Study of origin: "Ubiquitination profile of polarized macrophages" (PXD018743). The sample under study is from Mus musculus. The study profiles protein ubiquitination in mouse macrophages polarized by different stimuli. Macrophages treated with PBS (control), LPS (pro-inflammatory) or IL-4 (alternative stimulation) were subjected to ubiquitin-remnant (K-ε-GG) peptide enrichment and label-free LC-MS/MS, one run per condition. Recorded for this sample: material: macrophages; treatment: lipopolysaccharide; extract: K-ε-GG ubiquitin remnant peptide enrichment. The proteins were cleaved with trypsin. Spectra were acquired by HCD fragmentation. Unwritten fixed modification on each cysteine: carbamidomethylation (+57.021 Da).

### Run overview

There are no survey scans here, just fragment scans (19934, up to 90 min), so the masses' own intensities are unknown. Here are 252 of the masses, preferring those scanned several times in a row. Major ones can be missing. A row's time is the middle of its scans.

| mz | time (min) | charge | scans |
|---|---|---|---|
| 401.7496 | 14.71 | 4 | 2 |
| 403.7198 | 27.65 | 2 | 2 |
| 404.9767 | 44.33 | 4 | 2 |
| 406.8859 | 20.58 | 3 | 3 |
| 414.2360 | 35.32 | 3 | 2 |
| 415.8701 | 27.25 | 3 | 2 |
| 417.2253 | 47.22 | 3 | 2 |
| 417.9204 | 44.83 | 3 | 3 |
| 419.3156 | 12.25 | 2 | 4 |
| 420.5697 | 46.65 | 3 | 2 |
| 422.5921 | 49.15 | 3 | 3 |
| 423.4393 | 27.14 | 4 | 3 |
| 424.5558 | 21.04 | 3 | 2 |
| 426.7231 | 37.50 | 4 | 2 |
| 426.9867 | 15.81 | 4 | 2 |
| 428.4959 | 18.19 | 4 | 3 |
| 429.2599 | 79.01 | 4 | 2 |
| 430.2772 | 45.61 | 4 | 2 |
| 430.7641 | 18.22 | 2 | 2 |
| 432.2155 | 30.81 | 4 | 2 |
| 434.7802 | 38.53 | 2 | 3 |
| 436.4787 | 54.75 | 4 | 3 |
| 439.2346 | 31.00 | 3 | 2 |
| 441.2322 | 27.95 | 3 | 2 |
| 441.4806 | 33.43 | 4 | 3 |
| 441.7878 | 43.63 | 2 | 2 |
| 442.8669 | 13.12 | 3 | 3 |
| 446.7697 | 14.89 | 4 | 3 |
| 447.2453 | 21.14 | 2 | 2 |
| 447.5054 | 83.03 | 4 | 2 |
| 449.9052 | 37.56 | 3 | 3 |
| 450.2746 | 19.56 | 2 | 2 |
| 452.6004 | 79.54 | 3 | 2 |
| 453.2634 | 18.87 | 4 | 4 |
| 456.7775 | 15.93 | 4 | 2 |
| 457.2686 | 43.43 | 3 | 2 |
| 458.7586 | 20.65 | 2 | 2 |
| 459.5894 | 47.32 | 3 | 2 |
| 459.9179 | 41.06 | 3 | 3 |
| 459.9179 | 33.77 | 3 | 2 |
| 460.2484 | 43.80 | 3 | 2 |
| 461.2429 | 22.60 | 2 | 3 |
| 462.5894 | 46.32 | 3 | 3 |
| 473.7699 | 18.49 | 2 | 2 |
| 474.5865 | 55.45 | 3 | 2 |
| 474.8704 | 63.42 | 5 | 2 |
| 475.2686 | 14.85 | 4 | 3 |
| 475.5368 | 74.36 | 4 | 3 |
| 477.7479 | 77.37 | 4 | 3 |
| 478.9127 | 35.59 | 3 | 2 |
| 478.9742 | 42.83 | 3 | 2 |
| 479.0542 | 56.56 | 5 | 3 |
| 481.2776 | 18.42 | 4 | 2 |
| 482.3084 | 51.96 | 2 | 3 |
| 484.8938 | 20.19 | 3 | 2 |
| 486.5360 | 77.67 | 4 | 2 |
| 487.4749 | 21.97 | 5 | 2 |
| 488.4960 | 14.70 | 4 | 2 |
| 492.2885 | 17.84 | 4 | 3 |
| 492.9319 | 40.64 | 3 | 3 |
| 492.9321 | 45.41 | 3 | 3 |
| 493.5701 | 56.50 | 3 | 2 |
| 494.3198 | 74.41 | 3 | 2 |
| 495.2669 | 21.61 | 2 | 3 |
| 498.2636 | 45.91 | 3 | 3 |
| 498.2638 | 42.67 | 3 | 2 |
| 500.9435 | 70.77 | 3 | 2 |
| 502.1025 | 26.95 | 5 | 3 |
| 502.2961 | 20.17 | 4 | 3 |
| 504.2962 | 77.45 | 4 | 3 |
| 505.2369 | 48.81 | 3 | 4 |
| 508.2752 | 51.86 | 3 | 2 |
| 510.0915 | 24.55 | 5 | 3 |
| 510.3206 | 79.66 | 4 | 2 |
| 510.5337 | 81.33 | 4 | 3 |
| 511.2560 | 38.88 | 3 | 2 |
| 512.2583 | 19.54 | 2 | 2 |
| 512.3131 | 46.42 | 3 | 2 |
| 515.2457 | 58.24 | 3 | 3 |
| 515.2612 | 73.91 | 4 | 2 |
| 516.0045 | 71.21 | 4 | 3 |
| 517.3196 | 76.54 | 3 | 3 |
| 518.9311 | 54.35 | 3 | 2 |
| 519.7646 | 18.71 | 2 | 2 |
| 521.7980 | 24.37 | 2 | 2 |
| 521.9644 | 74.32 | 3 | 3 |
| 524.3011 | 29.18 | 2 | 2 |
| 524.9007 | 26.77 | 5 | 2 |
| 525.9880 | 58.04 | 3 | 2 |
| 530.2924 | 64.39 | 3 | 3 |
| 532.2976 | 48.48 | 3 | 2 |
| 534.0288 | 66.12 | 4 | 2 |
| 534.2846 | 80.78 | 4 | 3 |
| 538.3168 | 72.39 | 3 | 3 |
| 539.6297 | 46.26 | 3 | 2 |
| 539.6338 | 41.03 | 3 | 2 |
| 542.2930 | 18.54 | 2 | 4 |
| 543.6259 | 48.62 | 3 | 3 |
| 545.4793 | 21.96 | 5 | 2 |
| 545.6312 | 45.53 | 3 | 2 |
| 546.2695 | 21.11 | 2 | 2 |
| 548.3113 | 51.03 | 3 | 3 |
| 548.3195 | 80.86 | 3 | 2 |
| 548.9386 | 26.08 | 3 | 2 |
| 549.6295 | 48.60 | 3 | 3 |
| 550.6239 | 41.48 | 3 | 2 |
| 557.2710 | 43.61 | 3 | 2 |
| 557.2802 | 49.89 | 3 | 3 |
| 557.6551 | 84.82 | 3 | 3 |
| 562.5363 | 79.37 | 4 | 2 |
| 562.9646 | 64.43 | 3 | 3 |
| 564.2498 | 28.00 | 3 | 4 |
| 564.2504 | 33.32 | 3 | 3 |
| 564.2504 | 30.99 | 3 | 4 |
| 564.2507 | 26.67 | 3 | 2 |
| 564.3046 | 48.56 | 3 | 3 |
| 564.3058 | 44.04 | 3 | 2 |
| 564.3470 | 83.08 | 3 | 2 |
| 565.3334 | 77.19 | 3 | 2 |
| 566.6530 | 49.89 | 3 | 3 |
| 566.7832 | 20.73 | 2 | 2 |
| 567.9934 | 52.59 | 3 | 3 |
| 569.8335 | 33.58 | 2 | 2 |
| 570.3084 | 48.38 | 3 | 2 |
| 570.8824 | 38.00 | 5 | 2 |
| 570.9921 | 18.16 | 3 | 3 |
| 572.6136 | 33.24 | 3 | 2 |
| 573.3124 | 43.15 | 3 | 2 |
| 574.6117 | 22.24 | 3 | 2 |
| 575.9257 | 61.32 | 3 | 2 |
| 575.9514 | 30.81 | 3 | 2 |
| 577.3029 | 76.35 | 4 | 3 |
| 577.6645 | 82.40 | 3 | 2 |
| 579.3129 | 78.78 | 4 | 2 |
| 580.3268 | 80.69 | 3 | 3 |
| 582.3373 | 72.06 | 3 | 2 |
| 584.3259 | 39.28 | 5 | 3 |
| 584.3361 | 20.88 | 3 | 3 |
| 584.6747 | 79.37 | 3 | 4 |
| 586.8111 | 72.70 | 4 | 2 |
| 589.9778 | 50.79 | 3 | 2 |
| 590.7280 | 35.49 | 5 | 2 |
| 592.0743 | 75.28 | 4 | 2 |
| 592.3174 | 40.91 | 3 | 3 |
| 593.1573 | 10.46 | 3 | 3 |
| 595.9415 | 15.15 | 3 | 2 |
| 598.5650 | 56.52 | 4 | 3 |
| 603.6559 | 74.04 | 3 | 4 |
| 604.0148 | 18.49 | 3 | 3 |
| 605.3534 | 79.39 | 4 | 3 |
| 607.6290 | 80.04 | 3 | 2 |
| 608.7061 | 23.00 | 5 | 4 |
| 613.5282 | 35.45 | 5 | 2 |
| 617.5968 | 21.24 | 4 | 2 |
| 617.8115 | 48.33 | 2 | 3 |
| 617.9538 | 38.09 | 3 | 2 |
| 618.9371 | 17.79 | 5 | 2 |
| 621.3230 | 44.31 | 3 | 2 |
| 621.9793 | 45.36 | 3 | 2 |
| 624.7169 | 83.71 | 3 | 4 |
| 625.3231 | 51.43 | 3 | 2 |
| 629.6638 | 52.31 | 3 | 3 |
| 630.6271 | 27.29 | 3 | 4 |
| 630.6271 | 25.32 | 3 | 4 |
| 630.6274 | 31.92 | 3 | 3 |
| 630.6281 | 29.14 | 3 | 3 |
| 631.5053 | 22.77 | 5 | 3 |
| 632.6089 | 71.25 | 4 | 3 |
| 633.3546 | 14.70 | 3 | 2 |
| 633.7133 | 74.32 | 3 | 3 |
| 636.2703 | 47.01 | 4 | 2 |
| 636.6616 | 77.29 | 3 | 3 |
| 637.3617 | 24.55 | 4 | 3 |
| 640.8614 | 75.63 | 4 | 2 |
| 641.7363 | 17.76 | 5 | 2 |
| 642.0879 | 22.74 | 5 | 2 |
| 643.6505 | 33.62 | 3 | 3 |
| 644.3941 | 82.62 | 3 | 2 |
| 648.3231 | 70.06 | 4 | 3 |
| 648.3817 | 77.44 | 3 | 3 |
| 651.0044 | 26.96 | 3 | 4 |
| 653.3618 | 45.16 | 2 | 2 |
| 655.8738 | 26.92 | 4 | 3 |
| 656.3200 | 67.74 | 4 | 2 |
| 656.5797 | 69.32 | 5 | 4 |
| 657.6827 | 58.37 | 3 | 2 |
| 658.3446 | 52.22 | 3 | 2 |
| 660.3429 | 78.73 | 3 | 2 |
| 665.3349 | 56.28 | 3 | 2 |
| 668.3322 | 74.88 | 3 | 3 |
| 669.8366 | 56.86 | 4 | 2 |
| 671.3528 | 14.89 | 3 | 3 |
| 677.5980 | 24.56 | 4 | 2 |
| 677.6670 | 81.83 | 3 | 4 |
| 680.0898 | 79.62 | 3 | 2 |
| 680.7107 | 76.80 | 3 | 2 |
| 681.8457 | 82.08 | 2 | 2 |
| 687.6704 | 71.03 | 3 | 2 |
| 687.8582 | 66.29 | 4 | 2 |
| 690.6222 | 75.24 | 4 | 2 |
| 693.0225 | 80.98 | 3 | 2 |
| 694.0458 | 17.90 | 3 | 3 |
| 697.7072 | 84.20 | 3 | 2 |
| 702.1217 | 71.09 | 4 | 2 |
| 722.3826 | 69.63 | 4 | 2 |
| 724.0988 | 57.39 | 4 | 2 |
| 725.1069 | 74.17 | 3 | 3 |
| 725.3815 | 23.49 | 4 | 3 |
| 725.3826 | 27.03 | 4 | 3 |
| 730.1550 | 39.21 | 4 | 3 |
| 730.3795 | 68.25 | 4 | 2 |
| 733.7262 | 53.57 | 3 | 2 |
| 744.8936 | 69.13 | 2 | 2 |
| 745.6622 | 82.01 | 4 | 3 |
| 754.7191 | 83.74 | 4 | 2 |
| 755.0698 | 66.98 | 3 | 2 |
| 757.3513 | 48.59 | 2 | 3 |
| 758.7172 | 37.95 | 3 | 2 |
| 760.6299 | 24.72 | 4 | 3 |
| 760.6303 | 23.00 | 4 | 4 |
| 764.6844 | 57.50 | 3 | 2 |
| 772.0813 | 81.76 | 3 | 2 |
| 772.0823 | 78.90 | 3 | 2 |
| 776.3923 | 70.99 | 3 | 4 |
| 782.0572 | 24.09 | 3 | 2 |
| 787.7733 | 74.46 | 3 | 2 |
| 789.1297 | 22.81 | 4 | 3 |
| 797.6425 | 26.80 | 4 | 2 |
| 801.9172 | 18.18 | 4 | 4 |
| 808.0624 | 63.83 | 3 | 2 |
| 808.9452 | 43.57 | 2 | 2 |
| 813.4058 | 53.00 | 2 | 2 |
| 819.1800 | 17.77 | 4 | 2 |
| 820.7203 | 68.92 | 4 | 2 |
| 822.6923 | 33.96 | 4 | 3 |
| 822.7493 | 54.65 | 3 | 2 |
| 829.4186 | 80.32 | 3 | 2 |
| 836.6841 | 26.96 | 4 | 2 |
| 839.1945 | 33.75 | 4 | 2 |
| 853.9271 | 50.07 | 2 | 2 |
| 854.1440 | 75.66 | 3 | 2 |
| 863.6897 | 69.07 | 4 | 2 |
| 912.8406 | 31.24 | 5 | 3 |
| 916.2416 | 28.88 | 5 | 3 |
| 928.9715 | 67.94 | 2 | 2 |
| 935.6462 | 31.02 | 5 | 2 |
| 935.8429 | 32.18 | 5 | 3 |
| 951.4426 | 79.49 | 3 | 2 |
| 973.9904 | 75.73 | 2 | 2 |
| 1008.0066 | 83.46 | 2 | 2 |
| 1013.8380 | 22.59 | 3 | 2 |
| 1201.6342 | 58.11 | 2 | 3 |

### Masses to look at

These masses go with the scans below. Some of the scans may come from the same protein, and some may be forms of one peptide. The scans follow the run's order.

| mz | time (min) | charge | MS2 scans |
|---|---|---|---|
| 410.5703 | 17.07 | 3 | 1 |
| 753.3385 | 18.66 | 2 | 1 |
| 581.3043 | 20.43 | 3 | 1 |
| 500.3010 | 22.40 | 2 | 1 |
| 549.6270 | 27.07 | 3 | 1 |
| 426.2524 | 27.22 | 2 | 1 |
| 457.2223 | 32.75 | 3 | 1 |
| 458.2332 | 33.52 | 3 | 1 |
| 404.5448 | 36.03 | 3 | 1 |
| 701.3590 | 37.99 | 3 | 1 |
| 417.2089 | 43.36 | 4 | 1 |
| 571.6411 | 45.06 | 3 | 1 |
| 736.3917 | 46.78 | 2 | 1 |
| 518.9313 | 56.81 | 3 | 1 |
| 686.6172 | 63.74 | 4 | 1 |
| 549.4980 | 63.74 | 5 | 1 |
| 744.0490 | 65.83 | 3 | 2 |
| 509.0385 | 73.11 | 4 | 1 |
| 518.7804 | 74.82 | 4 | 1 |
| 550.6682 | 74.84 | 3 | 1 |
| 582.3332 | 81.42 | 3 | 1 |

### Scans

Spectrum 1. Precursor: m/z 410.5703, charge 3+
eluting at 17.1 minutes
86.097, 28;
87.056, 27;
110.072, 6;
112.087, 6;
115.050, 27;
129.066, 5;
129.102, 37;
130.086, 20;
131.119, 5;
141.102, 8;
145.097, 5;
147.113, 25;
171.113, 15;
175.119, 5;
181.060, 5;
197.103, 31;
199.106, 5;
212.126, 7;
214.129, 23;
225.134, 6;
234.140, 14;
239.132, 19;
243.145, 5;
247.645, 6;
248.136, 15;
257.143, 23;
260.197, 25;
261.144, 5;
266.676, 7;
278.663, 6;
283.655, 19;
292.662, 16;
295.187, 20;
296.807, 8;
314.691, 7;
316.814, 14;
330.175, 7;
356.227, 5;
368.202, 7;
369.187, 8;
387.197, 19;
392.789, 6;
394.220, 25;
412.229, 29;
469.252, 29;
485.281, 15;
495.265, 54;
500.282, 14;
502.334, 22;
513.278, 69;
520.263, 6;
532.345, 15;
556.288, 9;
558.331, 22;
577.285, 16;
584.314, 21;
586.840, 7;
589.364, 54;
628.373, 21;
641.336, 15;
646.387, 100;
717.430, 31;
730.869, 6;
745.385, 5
Peptide: GRPTTAGSK[GG]IK
Certainty: 0.99
From: Unconventional myosin-Ie (Myo1e, E9Q634)
What each peak is: [(147.113, "y1"), (260.197, "y2"), (502.334, "y3"), (589.364, "y4"), (295.187, "y4++"), (646.387, "y5"), (717.430, "y6"), (586.840, "y10++"), (214.129, "b2"), (412.229, "b4"), (513.278, "b5"), (257.143, "b5++"), (584.314, "b6"), (292.662, "b6++"), (641.336, "b7"), (129.102, "y1-H2O"), (130.086, "y1-NH3"), (628.373, "y5-H2O"), (314.691, "y5-H2O++"), (500.282, "y9-NH3++"), (197.103, "b2-NH3"), (394.220, "b4-H2O"), (495.265, "b5-H2O"), (248.136, "b5-H2O++"), (283.655, "b6-H2O++"), (485.281, "a5"), (129.066, "int AG"), (171.113, "int PT-CO"), (199.106, "int PT"), (330.175, "int SK[GG]"), (356.227, "int K[GG]I"), (369.187, "int GSK[GG]-H2O"), (387.197, "int GSK[GG]"), (86.097, "immonium L/I"), (112.087, "immonium R-NH3")]

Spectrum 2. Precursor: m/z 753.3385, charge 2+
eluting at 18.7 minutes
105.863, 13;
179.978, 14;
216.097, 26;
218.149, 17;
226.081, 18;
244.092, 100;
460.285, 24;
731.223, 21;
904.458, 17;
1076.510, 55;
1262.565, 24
Peptide: NEGEGDSEEVK[GG]AK
Certainty: 0.90
From: CAAX prenyl protease 1 homolog (Zmpste24, Q80W54)
What each peak is: [(218.149, "y2"), (460.285, "y3"), (904.458, "y7"), (1076.510, "y9"), (1262.565, "y11"), (244.092, "b2"), (226.081, "b2-H2O"), (216.097, "a2")]

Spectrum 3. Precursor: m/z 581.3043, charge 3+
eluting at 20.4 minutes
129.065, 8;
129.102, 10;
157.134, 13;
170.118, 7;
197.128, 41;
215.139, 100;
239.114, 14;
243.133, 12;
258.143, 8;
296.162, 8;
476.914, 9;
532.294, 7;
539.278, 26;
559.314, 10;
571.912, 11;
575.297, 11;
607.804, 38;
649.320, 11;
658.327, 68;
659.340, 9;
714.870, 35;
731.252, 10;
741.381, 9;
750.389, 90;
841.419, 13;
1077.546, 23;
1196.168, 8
Peptide: EIAITHHVK[GG]EGHEK
Certainty: 0.75
Competing matches: EIAITHHVKEGHEK[GG], 0.15
The site of the modification is ambiguous.
From: Ribosomal protein S6 kinase alpha-3 (Rps6ka3, P18654)
What each peak is (top candidate): [(841.419, "y6"), (1077.546, "y8"), (539.278, "y8++"), (607.804, "y9++"), (658.327, "y10++"), (714.870, "y11++"), (476.914, "y11+++"), (750.389, "y12++"), (243.133, "b2"), (129.102, "y1-H2O"), (258.143, "y2-H2O"), (649.320, "y10-H2O++"), (741.381, "y12-H2O++"), (296.162, "b3-H2O"), (215.139, "a2"), (575.297, "parent-H2O+++"), (239.114, "int TH")]

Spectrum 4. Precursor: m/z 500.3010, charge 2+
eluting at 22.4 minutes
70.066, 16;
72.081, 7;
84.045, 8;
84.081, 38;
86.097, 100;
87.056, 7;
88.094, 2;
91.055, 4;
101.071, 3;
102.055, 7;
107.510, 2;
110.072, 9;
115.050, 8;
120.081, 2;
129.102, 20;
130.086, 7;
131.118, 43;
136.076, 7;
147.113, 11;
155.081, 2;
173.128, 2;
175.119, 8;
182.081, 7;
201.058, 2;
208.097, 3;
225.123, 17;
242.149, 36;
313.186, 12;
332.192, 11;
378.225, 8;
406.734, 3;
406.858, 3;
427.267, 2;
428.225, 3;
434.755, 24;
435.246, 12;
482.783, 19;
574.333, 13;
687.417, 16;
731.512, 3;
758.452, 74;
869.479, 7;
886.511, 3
Peptide: LQALK[GG]NAK
Certainty: 0.99
From: CAAX prenyl protease 1 homolog (Zmpste24, Q80W54)
What each peak is: [(147.113, "y1"), (332.192, "y3"), (574.333, "y4"), (687.417, "y5"), (758.452, "y6"), (886.511, "y7"), (242.149, "b2"), (313.186, "b3"), (129.102, "y1-H2O"), (130.086, "y1-NH3"), (869.479, "y7-NH3"), (435.246, "y7-NH3++"), (225.123, "b2-NH3"), (427.267, "int ALK[GG]"), (428.225, "int K[GG]NA"), (84.045, "immonium Q-NH3"), (84.081, "immonium K-NH3"), (86.097, "immonium L/I"), (87.056, "immonium N"), (101.071, "immonium Q")]

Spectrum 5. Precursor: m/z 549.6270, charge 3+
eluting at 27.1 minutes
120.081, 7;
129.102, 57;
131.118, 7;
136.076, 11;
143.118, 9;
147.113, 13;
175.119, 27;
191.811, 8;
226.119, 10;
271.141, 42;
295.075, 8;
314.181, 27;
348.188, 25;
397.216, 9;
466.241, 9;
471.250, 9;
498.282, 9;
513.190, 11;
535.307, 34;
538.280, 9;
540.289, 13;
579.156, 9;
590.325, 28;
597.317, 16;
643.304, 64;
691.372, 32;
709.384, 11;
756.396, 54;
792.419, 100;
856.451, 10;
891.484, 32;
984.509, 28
Peptide: NDKGDIIVTTK[GG]SGGK
Certainty: 0.99
From: Exocyst complex component 2 (Exoc2, Q9D4H1)
What each peak is: [(147.113, "y1"), (348.188, "y4"), (590.325, "y5"), (691.372, "y6"), (792.419, "y7"), (891.484, "y8"), (643.304, "b6"), (756.396, "b7"), (129.102, "y1-H2O"), (513.190, "b5-NH3")]

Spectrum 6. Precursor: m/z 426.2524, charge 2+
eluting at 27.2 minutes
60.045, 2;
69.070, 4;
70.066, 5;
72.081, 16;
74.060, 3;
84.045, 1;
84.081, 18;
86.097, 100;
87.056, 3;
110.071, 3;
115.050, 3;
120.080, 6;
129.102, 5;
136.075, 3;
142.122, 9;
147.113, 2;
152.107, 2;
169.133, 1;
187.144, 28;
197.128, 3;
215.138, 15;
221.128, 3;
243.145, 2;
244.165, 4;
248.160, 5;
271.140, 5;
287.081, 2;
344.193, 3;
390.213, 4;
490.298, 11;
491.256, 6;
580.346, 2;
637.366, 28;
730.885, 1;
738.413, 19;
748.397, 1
Peptide: LTFGKGTK
Certainty: 0.85
From: T cell receptor alpha joining 28 (Traj28, A0A0G2JFW3)
What each peak is: [(147.113, "y1"), (248.160, "y2"), (490.298, "y5"), (637.366, "y6"), (738.413, "y7"), (215.138, "b2"), (129.102, "y1-H2O"), (197.128, "b2-H2O"), (344.193, "b3-H2O"), (187.144, "a2"), (243.145, "int GKG"), (390.213, "int FGKG"), (74.060, "immonium T"), (84.081, "immonium K-NH3"), (86.097, "immonium L/I"), (120.080, "immonium F")]

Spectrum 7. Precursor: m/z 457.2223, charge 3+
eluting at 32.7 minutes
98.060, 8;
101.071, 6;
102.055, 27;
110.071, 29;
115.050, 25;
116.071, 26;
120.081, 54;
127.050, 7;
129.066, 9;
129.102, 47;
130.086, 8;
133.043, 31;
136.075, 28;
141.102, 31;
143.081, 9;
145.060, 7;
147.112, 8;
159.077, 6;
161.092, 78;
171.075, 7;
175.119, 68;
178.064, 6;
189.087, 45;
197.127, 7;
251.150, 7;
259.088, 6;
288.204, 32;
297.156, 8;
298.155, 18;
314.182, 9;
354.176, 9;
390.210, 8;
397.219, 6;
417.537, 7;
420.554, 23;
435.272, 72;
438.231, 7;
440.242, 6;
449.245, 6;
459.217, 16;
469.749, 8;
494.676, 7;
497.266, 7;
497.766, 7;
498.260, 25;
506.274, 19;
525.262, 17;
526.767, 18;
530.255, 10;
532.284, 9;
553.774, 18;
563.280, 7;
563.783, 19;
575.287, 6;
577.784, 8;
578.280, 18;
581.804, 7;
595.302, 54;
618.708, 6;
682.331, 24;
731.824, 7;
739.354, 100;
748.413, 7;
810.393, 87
Peptide: TSEK[GG]AGSCFIR
Certainty: 0.99
From: Probable phospholipid-transporting ATPase IIB (Atp9b, P98195)
What each peak is: [(175.119, "y1"), (288.204, "y2"), (435.272, "y3"), (595.302, "y4"), (298.155, "y4++"), (682.331, "y5"), (739.354, "y6"), (810.393, "y7"), (526.767, "y8++"), (189.087, "b2"), (578.280, "y4-NH3"), (171.075, "b2-H2O"), (161.092, "a2"), (101.071, "int AG-CO"), (127.050, "int GS-H2O"), (129.066, "int AG"), (145.060, "int GS"), (314.182, "int K[GG]A"), (459.217, "int SEK[GG]"), (530.255, "int SEK[GG]A"), (102.055, "immonium E"), (120.081, "immonium F"), (133.043, "immonium C(cam)")]

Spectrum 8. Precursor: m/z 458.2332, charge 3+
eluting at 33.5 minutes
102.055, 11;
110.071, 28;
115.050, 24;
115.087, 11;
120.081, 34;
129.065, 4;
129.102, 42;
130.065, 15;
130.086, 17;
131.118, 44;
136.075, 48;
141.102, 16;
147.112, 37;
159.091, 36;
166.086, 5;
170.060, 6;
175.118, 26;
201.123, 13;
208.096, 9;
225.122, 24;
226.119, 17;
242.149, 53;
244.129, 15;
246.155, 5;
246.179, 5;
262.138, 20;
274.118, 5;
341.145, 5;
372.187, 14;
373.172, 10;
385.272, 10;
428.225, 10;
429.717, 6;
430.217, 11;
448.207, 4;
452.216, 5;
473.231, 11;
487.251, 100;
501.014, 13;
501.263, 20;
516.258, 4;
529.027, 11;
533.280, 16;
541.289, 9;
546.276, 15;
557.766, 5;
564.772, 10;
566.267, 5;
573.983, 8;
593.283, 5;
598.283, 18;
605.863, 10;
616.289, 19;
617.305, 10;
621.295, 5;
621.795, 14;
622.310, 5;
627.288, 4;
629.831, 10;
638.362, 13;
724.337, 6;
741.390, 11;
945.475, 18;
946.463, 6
Peptide: IQWSK[GG]EPQDK
Certainty: 0.99
From: Low affinity immunoglobulin gamma Fc region receptor III-A (Fcgr4, A0A0B4J1G0)
What each peak is: [(147.112, "y1"), (262.138, "y2"), (487.251, "y4"), (244.129, "y4++"), (616.289, "y5"), (429.717, "y6++"), (945.475, "y7"), (473.231, "y7++"), (566.267, "y8++"), (242.149, "b2"), (428.225, "b3"), (129.102, "y1-H2O"), (130.086, "y1-NH3"), (372.187, "y3-H2O"), (373.172, "y3-NH3"), (598.283, "y5-H2O"), (557.766, "y8-NH3++"), (621.295, "y9-H2O++"), (621.795, "y9-NH3++"), (225.122, "b2-NH3"), (226.119, "int PQ"), (274.118, "int WS"), (341.145, "int PQD"), (102.055, "immonium E"), (159.091, "immonium W")]

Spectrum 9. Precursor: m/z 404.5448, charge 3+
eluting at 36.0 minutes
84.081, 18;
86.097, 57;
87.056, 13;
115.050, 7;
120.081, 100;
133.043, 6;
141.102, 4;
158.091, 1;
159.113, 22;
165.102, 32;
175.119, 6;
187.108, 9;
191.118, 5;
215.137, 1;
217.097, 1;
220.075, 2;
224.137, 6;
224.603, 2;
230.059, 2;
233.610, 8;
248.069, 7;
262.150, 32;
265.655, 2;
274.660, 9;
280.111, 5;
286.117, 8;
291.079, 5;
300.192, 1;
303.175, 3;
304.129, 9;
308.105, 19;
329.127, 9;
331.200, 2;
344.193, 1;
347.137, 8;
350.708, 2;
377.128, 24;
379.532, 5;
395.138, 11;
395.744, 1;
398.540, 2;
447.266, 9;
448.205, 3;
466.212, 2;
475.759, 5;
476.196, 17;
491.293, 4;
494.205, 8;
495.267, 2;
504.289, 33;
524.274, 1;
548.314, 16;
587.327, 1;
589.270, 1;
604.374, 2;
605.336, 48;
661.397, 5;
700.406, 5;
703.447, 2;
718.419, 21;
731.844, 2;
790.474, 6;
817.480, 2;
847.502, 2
Peptide: none found

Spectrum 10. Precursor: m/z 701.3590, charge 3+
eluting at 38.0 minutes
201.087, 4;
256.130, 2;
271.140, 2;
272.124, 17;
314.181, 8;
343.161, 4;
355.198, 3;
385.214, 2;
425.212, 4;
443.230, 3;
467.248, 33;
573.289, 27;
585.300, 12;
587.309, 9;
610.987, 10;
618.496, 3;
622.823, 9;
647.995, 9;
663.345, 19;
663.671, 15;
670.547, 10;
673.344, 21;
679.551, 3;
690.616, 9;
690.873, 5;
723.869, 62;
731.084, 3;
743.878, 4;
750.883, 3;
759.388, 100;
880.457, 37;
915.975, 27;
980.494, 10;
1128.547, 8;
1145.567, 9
Peptide: AAEAK[GG]ATTVPDFQETRPR
Certainty: 0.99
From: Endophilin-B2 (Sh3glb2, Q8R3V5)
What each peak is: [(467.248, "y7++"), (1145.567, "y9"), (573.289, "y9++"), (622.823, "y10++"), (673.344, "y11++"), (723.869, "y12++"), (759.388, "y13++"), (880.457, "y14++"), (915.975, "y15++"), (610.987, "y15+++"), (980.494, "y16++"), (272.124, "b3"), (343.161, "b4"), (585.300, "b5"), (1128.547, "y9-NH3"), (201.087, "int AE"), (314.181, "int AK[GG]")]

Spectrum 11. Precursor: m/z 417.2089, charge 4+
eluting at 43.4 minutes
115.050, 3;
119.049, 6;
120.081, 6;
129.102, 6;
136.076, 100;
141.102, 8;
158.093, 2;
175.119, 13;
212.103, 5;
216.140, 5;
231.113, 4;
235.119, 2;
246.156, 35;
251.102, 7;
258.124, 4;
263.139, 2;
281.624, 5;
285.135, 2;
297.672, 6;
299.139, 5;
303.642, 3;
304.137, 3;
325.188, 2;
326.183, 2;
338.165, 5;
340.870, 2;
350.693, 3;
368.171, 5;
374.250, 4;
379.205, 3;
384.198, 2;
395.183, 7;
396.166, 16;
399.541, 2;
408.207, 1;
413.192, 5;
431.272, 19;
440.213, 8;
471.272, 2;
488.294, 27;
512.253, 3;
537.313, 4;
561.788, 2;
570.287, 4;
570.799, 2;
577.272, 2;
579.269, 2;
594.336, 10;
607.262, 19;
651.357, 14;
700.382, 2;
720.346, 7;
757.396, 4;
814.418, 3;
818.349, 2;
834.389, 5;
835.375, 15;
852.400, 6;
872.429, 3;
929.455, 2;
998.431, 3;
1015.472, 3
Peptide: none found

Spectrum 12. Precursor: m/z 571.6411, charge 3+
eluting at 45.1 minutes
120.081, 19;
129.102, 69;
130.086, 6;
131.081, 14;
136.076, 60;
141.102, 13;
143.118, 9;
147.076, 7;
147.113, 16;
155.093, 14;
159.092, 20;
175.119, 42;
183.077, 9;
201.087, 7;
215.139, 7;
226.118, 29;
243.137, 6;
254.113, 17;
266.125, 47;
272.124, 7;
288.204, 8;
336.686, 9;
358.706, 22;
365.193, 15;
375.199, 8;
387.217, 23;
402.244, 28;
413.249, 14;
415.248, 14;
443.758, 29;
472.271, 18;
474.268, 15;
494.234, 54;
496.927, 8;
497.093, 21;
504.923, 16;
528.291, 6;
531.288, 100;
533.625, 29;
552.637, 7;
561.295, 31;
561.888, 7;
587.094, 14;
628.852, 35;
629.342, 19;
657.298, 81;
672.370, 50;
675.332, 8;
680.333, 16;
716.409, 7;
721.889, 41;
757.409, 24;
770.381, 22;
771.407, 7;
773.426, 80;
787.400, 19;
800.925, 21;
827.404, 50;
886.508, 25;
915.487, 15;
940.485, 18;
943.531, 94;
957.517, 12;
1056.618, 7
Peptide: HQVEYLGLK[GG]ENIR
Certainty: 0.99
From: Unconventional myosin-Ie (Myo1e, E9Q634)
What each peak is: [(175.119, "y1"), (288.204, "y2"), (402.244, "y3"), (531.288, "y4"), (773.426, "y5"), (387.217, "y5++"), (886.508, "y6"), (443.758, "y6++"), (943.531, "y7"), (472.271, "y7++"), (1056.618, "y8"), (266.125, "b2"), (365.193, "b3"), (494.234, "b4"), (657.298, "b5"), (770.381, "b6"), (827.404, "b7"), (940.485, "b8"), (413.249, "int GLK[GG]"), (136.076, "immonium Y")]

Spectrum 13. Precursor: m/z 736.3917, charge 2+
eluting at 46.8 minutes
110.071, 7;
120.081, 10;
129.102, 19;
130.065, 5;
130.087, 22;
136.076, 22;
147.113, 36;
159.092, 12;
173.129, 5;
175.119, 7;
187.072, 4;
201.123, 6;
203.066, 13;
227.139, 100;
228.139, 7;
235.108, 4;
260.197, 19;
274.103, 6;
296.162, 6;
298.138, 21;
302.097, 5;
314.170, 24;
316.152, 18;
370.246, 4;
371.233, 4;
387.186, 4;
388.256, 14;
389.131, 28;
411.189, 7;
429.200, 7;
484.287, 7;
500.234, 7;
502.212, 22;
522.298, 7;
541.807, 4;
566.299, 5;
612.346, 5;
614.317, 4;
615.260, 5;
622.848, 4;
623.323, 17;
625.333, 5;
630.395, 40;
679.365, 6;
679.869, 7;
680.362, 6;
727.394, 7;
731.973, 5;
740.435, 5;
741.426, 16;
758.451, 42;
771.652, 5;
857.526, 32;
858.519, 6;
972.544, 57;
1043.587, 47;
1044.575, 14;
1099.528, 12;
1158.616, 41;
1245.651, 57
Peptide: [Acetyl]-ALSDADVQK[GG]QIK
Certainty: 0.99
From: V-type proton ATPase subunit E 1 (Atp6v1e1, P50518)
What each peak is: [(147.113, "y1"), (260.197, "y2"), (388.256, "y3"), (630.395, "y4"), (758.451, "y5"), (857.526, "y6"), (972.544, "y7"), (1043.587, "y8"), (522.298, "y8++"), (1158.616, "y9"), (1245.651, "y10"), (623.323, "y10++"), (679.869, "y11++"), (227.139, "b2"), (314.170, "b3"), (429.200, "b4"), (500.234, "b5"), (615.260, "b6"), (129.102, "y1-H2O"), (130.087, "y1-NH3"), (370.246, "y3-H2O"), (371.233, "y3-NH3"), (741.426, "y5-NH3"), (614.317, "y10-H2O++"), (296.162, "b3-H2O"), (411.189, "b4-H2O"), (727.394, "parent-H2O++"), (173.129, "int LS-CO"), (187.072, "int DA"), (201.123, "int LS"), (203.066, "int SD"), (274.103, "int SDA"), (298.138, "int LSD-H2O"), (302.097, "int DAD"), (316.152, "int LSD"), (387.186, "int LSDA"), (389.131, "int SDAD"), (484.287, "int K[GG]QI"), (612.346, "int QK[GG]QI")]

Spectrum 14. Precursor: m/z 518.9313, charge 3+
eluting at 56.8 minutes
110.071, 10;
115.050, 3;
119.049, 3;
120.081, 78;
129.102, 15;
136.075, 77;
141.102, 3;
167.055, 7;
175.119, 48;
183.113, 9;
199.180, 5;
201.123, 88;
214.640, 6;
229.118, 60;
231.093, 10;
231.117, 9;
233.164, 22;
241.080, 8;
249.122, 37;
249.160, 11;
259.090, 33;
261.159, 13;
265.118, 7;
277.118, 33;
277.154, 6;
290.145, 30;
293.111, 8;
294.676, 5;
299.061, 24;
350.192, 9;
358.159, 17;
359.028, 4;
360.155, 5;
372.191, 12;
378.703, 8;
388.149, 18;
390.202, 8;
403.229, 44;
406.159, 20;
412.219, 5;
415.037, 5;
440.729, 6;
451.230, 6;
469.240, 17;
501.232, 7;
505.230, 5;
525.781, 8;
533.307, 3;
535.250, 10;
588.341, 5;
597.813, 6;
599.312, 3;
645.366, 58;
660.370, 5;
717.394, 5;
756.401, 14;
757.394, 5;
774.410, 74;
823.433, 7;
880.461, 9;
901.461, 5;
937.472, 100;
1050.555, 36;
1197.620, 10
Peptide: VEEFLYEK[GG]LDR
Certainty: 0.99
From: Endophilin-B2 (Sh3glb2, Q8R3V5)
What each peak is: [(175.119, "y1"), (290.145, "y2"), (403.229, "y3"), (645.366, "y4"), (774.410, "y5"), (937.472, "y6"), (469.240, "y6++"), (1050.555, "y7"), (525.781, "y7++"), (1197.620, "y8"), (599.312, "y8++"), (229.118, "b2"), (358.159, "b3"), (505.230, "b4"), (756.401, "y5-H2O"), (378.703, "y5-H2O++"), (201.123, "a2"), (233.164, "int FL-CO"), (241.080, "int EE-H2O"), (249.122, "int EF-CO"), (249.160, "int LY-CO"), (259.090, "int EE"), (261.159, "int FL"), (265.118, "int YE-CO"), (277.118, "int EF"), (277.154, "int LY"), (293.111, "int YE"), (372.191, "int EFL-H2O"), (388.149, "int EEF-H2O"), (390.202, "int EFL"), (406.159, "int EEF"), (535.250, "int YEK[GG]"), (120.081, "immonium F"), (136.075, "immonium Y")]

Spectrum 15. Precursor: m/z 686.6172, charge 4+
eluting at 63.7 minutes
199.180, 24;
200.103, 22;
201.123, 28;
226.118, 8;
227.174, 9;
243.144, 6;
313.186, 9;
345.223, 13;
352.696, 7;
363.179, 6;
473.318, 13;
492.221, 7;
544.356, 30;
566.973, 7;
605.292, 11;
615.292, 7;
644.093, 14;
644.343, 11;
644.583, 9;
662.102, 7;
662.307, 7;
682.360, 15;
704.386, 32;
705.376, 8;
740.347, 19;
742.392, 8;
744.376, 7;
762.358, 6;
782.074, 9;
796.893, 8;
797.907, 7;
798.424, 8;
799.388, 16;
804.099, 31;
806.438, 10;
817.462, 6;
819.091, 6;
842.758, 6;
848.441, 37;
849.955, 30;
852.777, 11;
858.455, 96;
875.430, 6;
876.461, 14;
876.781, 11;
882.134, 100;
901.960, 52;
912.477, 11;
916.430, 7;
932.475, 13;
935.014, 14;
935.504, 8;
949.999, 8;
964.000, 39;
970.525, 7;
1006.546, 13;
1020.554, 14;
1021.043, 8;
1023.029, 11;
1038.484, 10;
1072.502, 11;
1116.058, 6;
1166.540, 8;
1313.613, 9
Peptide: VAYWRQAGLSYIRFSQICAKAVR
Certainty: 0.99
From: ATP synthase F(1) complex subunit epsilon, mitochondrial (Atp5f1e, P56382)
What each peak is: [(345.223, "y3"), (473.318, "y4"), (544.356, "y5"), (704.386, "y6"), (352.696, "y6++"), (817.462, "y7"), (806.438, "y13++"), (849.955, "y14++"), (566.973, "y14+++"), (935.014, "y16++"), (970.525, "y17++"), (804.099, "y20+++"), (858.455, "y21+++"), (644.093, "y21++++"), (882.134, "y22+++"), (932.475, "b8"), (964.000, "b16++"), (682.360, "parent-NH3++++"), (200.103, "int QA"), (201.123, "int LS"), (644.343, "y21++++ isotope")]

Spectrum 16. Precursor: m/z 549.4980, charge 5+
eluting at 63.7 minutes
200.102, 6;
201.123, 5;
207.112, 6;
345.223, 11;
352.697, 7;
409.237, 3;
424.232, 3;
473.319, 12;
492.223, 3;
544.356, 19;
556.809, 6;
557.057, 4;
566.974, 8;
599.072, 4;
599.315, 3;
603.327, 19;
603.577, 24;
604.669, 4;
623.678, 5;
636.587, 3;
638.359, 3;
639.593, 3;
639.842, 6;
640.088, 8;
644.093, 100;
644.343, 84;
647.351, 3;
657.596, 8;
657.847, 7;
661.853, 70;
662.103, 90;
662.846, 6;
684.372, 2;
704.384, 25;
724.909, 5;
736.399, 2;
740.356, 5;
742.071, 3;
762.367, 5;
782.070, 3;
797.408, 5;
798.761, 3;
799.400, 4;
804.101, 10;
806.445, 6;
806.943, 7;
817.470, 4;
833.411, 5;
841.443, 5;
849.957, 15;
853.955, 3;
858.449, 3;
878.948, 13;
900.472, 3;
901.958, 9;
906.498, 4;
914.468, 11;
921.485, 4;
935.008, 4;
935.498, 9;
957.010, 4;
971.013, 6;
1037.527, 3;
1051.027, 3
Same neutral mass as scan 15, in a different charge state and at about the same time. Shared peaks include scan 15's y6++, y7, y13++, y14++, y14+++, y16++, y20+++ and y21+++.
Peptide: VAYWRQAGLSYIRFSQICAKAVR
Certainty: 0.99
From: ATP synthase F(1) complex subunit epsilon, mitochondrial (Atp5f1e, P56382)
What each peak is: [(345.223, "y3"), (473.319, "y4"), (544.356, "y5"), (704.384, "y6"), (352.697, "y6++"), (817.470, "y7"), (409.237, "y7++"), (724.909, "y12++"), (806.445, "y13++"), (849.957, "y14++"), (566.974, "y14+++"), (906.498, "y15++"), (604.669, "y15+++"), (935.008, "y16++"), (623.678, "y16+++"), (647.351, "y17+++"), (742.071, "y19+++"), (804.101, "y20+++"), (858.449, "y21+++"), (841.443, "y14-NH3++"), (914.468, "b8-H2O"), (806.943, "y13++ isotope")]

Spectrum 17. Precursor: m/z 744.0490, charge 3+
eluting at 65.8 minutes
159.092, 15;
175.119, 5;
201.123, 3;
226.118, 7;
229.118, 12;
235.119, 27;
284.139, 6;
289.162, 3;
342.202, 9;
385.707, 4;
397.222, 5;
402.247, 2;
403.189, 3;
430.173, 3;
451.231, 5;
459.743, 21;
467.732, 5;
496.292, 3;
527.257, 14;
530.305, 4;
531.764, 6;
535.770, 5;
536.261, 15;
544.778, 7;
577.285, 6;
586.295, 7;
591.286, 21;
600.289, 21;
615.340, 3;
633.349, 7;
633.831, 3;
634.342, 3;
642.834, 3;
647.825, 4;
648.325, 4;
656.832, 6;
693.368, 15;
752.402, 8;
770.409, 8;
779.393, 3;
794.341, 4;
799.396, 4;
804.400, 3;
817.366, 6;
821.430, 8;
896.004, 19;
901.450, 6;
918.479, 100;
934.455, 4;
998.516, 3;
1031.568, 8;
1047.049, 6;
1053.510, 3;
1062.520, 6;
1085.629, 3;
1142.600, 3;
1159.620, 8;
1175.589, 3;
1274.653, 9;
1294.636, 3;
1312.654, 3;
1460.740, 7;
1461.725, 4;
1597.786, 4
Peptide: HPWIVHWDQLPQYQLNR
Certainty: 0.99
From: Ribosomal protein S6 kinase alpha-3 (Rps6ka3, P18654)
What each peak is: [(175.119, "y1"), (289.162, "y2"), (402.247, "y3"), (530.305, "y4"), (693.368, "y5"), (821.430, "y6"), (918.479, "y7"), (459.743, "y7++"), (1031.568, "y8"), (1159.620, "y9"), (1274.653, "y10"), (1460.740, "y11"), (1597.786, "y12"), (799.396, "y12++"), (998.516, "y15++"), (1047.049, "y16++"), (235.119, "b2"), (633.349, "b5"), (770.409, "b6"), (385.707, "b6++"), (536.261, "b8++"), (600.289, "b9++"), (1312.654, "b10"), (656.832, "b10++"), (804.400, "y6-NH3"), (901.450, "y7-NH3"), (451.231, "y7-NH3++"), (1142.600, "y9-NH3"), (403.189, "b3-H2O"), (615.340, "b5-H2O"), (752.402, "b6-H2O"), (1053.510, "b8-H2O"), (527.257, "b8-H2O++"), (591.286, "b9-H2O++"), (1294.636, "b10-H2O"), (647.825, "b10-H2O++"), (648.325, "b10-NH3++"), (226.118, "int PQ"), (284.139, "int PW"), (397.222, "int PWI"), (430.173, "int WDQ"), (496.292, "int PWIV"), (159.092, "immonium W")]

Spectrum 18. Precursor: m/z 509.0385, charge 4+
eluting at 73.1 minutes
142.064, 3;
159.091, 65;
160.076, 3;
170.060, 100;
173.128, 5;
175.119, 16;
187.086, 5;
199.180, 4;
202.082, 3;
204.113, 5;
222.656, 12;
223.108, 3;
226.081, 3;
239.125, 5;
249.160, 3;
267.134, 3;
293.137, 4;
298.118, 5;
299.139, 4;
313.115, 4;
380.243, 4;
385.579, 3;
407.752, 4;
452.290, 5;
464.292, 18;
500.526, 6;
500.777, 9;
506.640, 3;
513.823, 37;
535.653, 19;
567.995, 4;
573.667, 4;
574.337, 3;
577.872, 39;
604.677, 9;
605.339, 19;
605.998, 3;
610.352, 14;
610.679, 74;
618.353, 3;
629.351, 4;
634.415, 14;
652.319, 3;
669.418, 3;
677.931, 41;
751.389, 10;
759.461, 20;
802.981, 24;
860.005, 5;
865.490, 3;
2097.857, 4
Peptide: WQNSYSIKVILQELRR
Certainty: 0.99
From: Ubiquitin-conjugating enzyme E2 variant 2 (Ube2v2, Q9D2M8)
What each peak is: [(175.119, "y1"), (222.656, "y3++"), (407.752, "y6++"), (464.292, "y7++"), (513.823, "y8++"), (577.872, "y9++"), (385.579, "y9+++"), (634.415, "y10++"), (677.931, "y11++"), (452.290, "y11+++"), (759.461, "y12++"), (506.640, "y12+++"), (802.981, "y13++"), (535.653, "y13+++"), (860.005, "y14++"), (573.667, "y14+++"), (669.418, "y11-NH3++"), (298.118, "b2-NH3"), (202.082, "int NS"), (159.091, "immonium W")]

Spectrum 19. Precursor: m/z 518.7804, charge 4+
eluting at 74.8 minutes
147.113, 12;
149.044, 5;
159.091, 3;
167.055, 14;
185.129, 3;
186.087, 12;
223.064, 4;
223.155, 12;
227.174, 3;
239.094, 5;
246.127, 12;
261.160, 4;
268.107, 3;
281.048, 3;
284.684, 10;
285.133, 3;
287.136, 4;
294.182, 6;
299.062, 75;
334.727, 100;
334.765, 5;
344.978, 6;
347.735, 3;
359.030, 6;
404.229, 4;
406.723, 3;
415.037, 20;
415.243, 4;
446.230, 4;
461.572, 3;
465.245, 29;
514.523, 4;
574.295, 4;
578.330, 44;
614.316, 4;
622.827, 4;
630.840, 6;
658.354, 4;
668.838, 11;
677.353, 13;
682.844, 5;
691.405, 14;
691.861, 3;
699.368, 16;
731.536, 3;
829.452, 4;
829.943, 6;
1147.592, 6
Peptide: KTGQLFHIDFGHILGNFK
Certainty: 0.99
From: Phosphatidylinositol 4,5-bisphosphate 3-kinase catalytic subunit beta isoform (Pik3cb, Q8BTI9)
What each peak is: [(147.113, "y1"), (294.182, "y2"), (465.245, "y4"), (578.330, "y5"), (691.405, "y6"), (1147.592, "y10"), (574.295, "y10++"), (630.840, "y11++"), (699.368, "y12++"), (829.452, "y14++"), (406.723, "b7++"), (622.827, "b11++"), (658.354, "b6-NH3"), (614.316, "b11-NH3++"), (682.844, "b12-NH3++"), (514.523, "parent-NH3++++"), (287.136, "int TGQ")]

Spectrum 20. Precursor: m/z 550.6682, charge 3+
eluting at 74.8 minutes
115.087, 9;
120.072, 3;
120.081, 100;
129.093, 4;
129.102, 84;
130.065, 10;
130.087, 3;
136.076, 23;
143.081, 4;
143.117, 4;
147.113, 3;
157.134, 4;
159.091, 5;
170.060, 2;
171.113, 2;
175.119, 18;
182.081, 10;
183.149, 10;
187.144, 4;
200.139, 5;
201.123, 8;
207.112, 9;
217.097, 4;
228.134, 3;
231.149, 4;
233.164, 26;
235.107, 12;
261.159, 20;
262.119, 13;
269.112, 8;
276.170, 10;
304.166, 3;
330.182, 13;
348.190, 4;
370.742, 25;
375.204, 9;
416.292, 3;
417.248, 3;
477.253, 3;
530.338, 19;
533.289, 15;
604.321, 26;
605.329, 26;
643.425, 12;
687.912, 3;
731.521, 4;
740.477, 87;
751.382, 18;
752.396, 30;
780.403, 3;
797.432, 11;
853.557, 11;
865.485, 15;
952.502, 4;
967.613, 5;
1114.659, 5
Peptide: FKFLFNLPLNIKR
Certainty: 0.99
From: Exocyst complex component 2 (Exoc2, Q9D4H1)
What each peak is: [(175.119, "y1"), (416.292, "y3"), (530.338, "y4"), (643.425, "y5"), (740.477, "y6"), (370.742, "y6++"), (853.557, "y7"), (967.613, "y8"), (1114.659, "y9"), (687.912, "y11++"), (276.170, "b2"), (797.432, "b6"), (200.139, "y3-NH3++"), (780.403, "b6-NH3"), (228.134, "int NL"), (233.164, "int FL-CO"), (261.159, "int FL"), (262.119, "int FN"), (375.204, "int LFN"), (120.081, "immonium F")]

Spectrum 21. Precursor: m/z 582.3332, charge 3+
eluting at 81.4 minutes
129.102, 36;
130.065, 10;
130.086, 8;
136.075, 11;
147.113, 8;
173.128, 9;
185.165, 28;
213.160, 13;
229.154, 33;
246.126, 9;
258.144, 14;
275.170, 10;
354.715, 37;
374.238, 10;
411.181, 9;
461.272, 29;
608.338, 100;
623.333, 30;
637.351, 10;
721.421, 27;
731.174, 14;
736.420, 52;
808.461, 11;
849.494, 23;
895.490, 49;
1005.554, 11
Peptide: VILHCLLSSIFSVQK picked at isotope +1
Certainty: 0.99
From: Protein DOP1A (Dop1a, Q8BL99)
What each peak is: [(147.113, "y1"), (275.170, "y2"), (374.238, "y3"), (461.272, "y4"), (608.338, "y5"), (721.421, "y6"), (808.461, "y7"), (895.490, "y8"), (213.160, "b2"), (623.333, "b5"), (736.420, "b6"), (849.494, "b7"), (129.102, "y1-H2O"), (130.086, "y1-NH3"), (258.144, "y2-NH3"), (1005.554, "b9-H2O"), (185.165, "a2"), (411.181, "int LHC")]

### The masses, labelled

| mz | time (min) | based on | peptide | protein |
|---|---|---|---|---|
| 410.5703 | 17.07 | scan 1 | GRPTTAGSK[GG]IK | Myo1e |
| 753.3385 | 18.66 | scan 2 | NEGEGDSEEVK[GG]AK | Zmpste24 |
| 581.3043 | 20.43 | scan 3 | EIAITHHVK[GG]EGHEK (site uncertain) | Rps6ka3 |
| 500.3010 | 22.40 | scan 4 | LQALK[GG]NAK | Zmpste24 |
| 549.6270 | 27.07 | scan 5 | NDKGDIIVTTK[GG]SGGK | Exoc2 |
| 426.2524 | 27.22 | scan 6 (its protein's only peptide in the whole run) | LTFGKGTK | Traj28 (rests on one peptide) |
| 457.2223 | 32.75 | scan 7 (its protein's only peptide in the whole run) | TSEK[GG]AGSCFIR | Atp9b (rests on one peptide) |
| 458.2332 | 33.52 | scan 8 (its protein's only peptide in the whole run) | IQWSK[GG]EPQDK | Fcgr4 (rests on one peptide) |
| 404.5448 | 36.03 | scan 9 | unknown | - |
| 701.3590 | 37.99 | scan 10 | AAEAK[GG]ATTVPDFQETRPR | Sh3glb2 |
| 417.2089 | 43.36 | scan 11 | unknown | - |
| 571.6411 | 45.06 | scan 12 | HQVEYLGLK[GG]ENIR | Myo1e |
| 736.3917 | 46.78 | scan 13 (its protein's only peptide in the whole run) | [Acetyl]-ALSDADVQK[GG]QIK | Atp6v1e1 (rests on one peptide) |
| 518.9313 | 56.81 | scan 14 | VEEFLYEK[GG]LDR | Sh3glb2 |
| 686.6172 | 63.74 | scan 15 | VAYWRQAGLSYIRFSQICAKAVR | Atp5f1e |
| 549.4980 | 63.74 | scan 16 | VAYWRQAGLSYIRFSQICAKAVR | Atp5f1e |
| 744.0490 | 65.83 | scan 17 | HPWIVHWDQLPQYQLNR | Rps6ka3 |
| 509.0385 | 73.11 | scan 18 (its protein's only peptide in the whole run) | WQNSYSIKVILQELRR | Ube2v2 (rests on one peptide) |
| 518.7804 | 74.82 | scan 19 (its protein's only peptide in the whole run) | KTGQLFHIDFGHILGNFK | Pik3cb (rests on one peptide) |
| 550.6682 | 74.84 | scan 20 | FKFLFNLPLNIKR | Exoc2 |
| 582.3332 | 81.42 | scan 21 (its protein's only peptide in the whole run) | VILHCLLSSIFSVQK picked at isotope +1 | Dop1a (rests on one peptide) |

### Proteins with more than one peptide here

- Scans 1 and 12: 2 peptides of Unconventional myosin-Ie (Myo1e, E9Q634). These scans cover residues 556-566 and 605-617 of its 1107 residues.
- Scans 2 and 4: 2 peptides of CAAX prenyl protease 1 homolog (Zmpste24, Q80W54). These scans cover residues 304-316 and 466-473 of its 475 residues.
- Scans 3 and 17: 2 peptides of Ribosomal protein S6 kinase alpha-3 (Rps6ka3, P18654). These scans cover residues 49-62 and 676-692 of its 740 residues.
- Scans 5 and 20: 2 peptides of Exocyst complex component 2 (Exoc2, Q9D4H1). These scans cover residues 69-83 and 280-292 of its 924 residues.
- Scans 10 and 14: 2 peptides of Endophilin-B2 (Sh3glb2, Q8R3V5). These scans cover residues 72-82 and 181-198 of its 400 residues.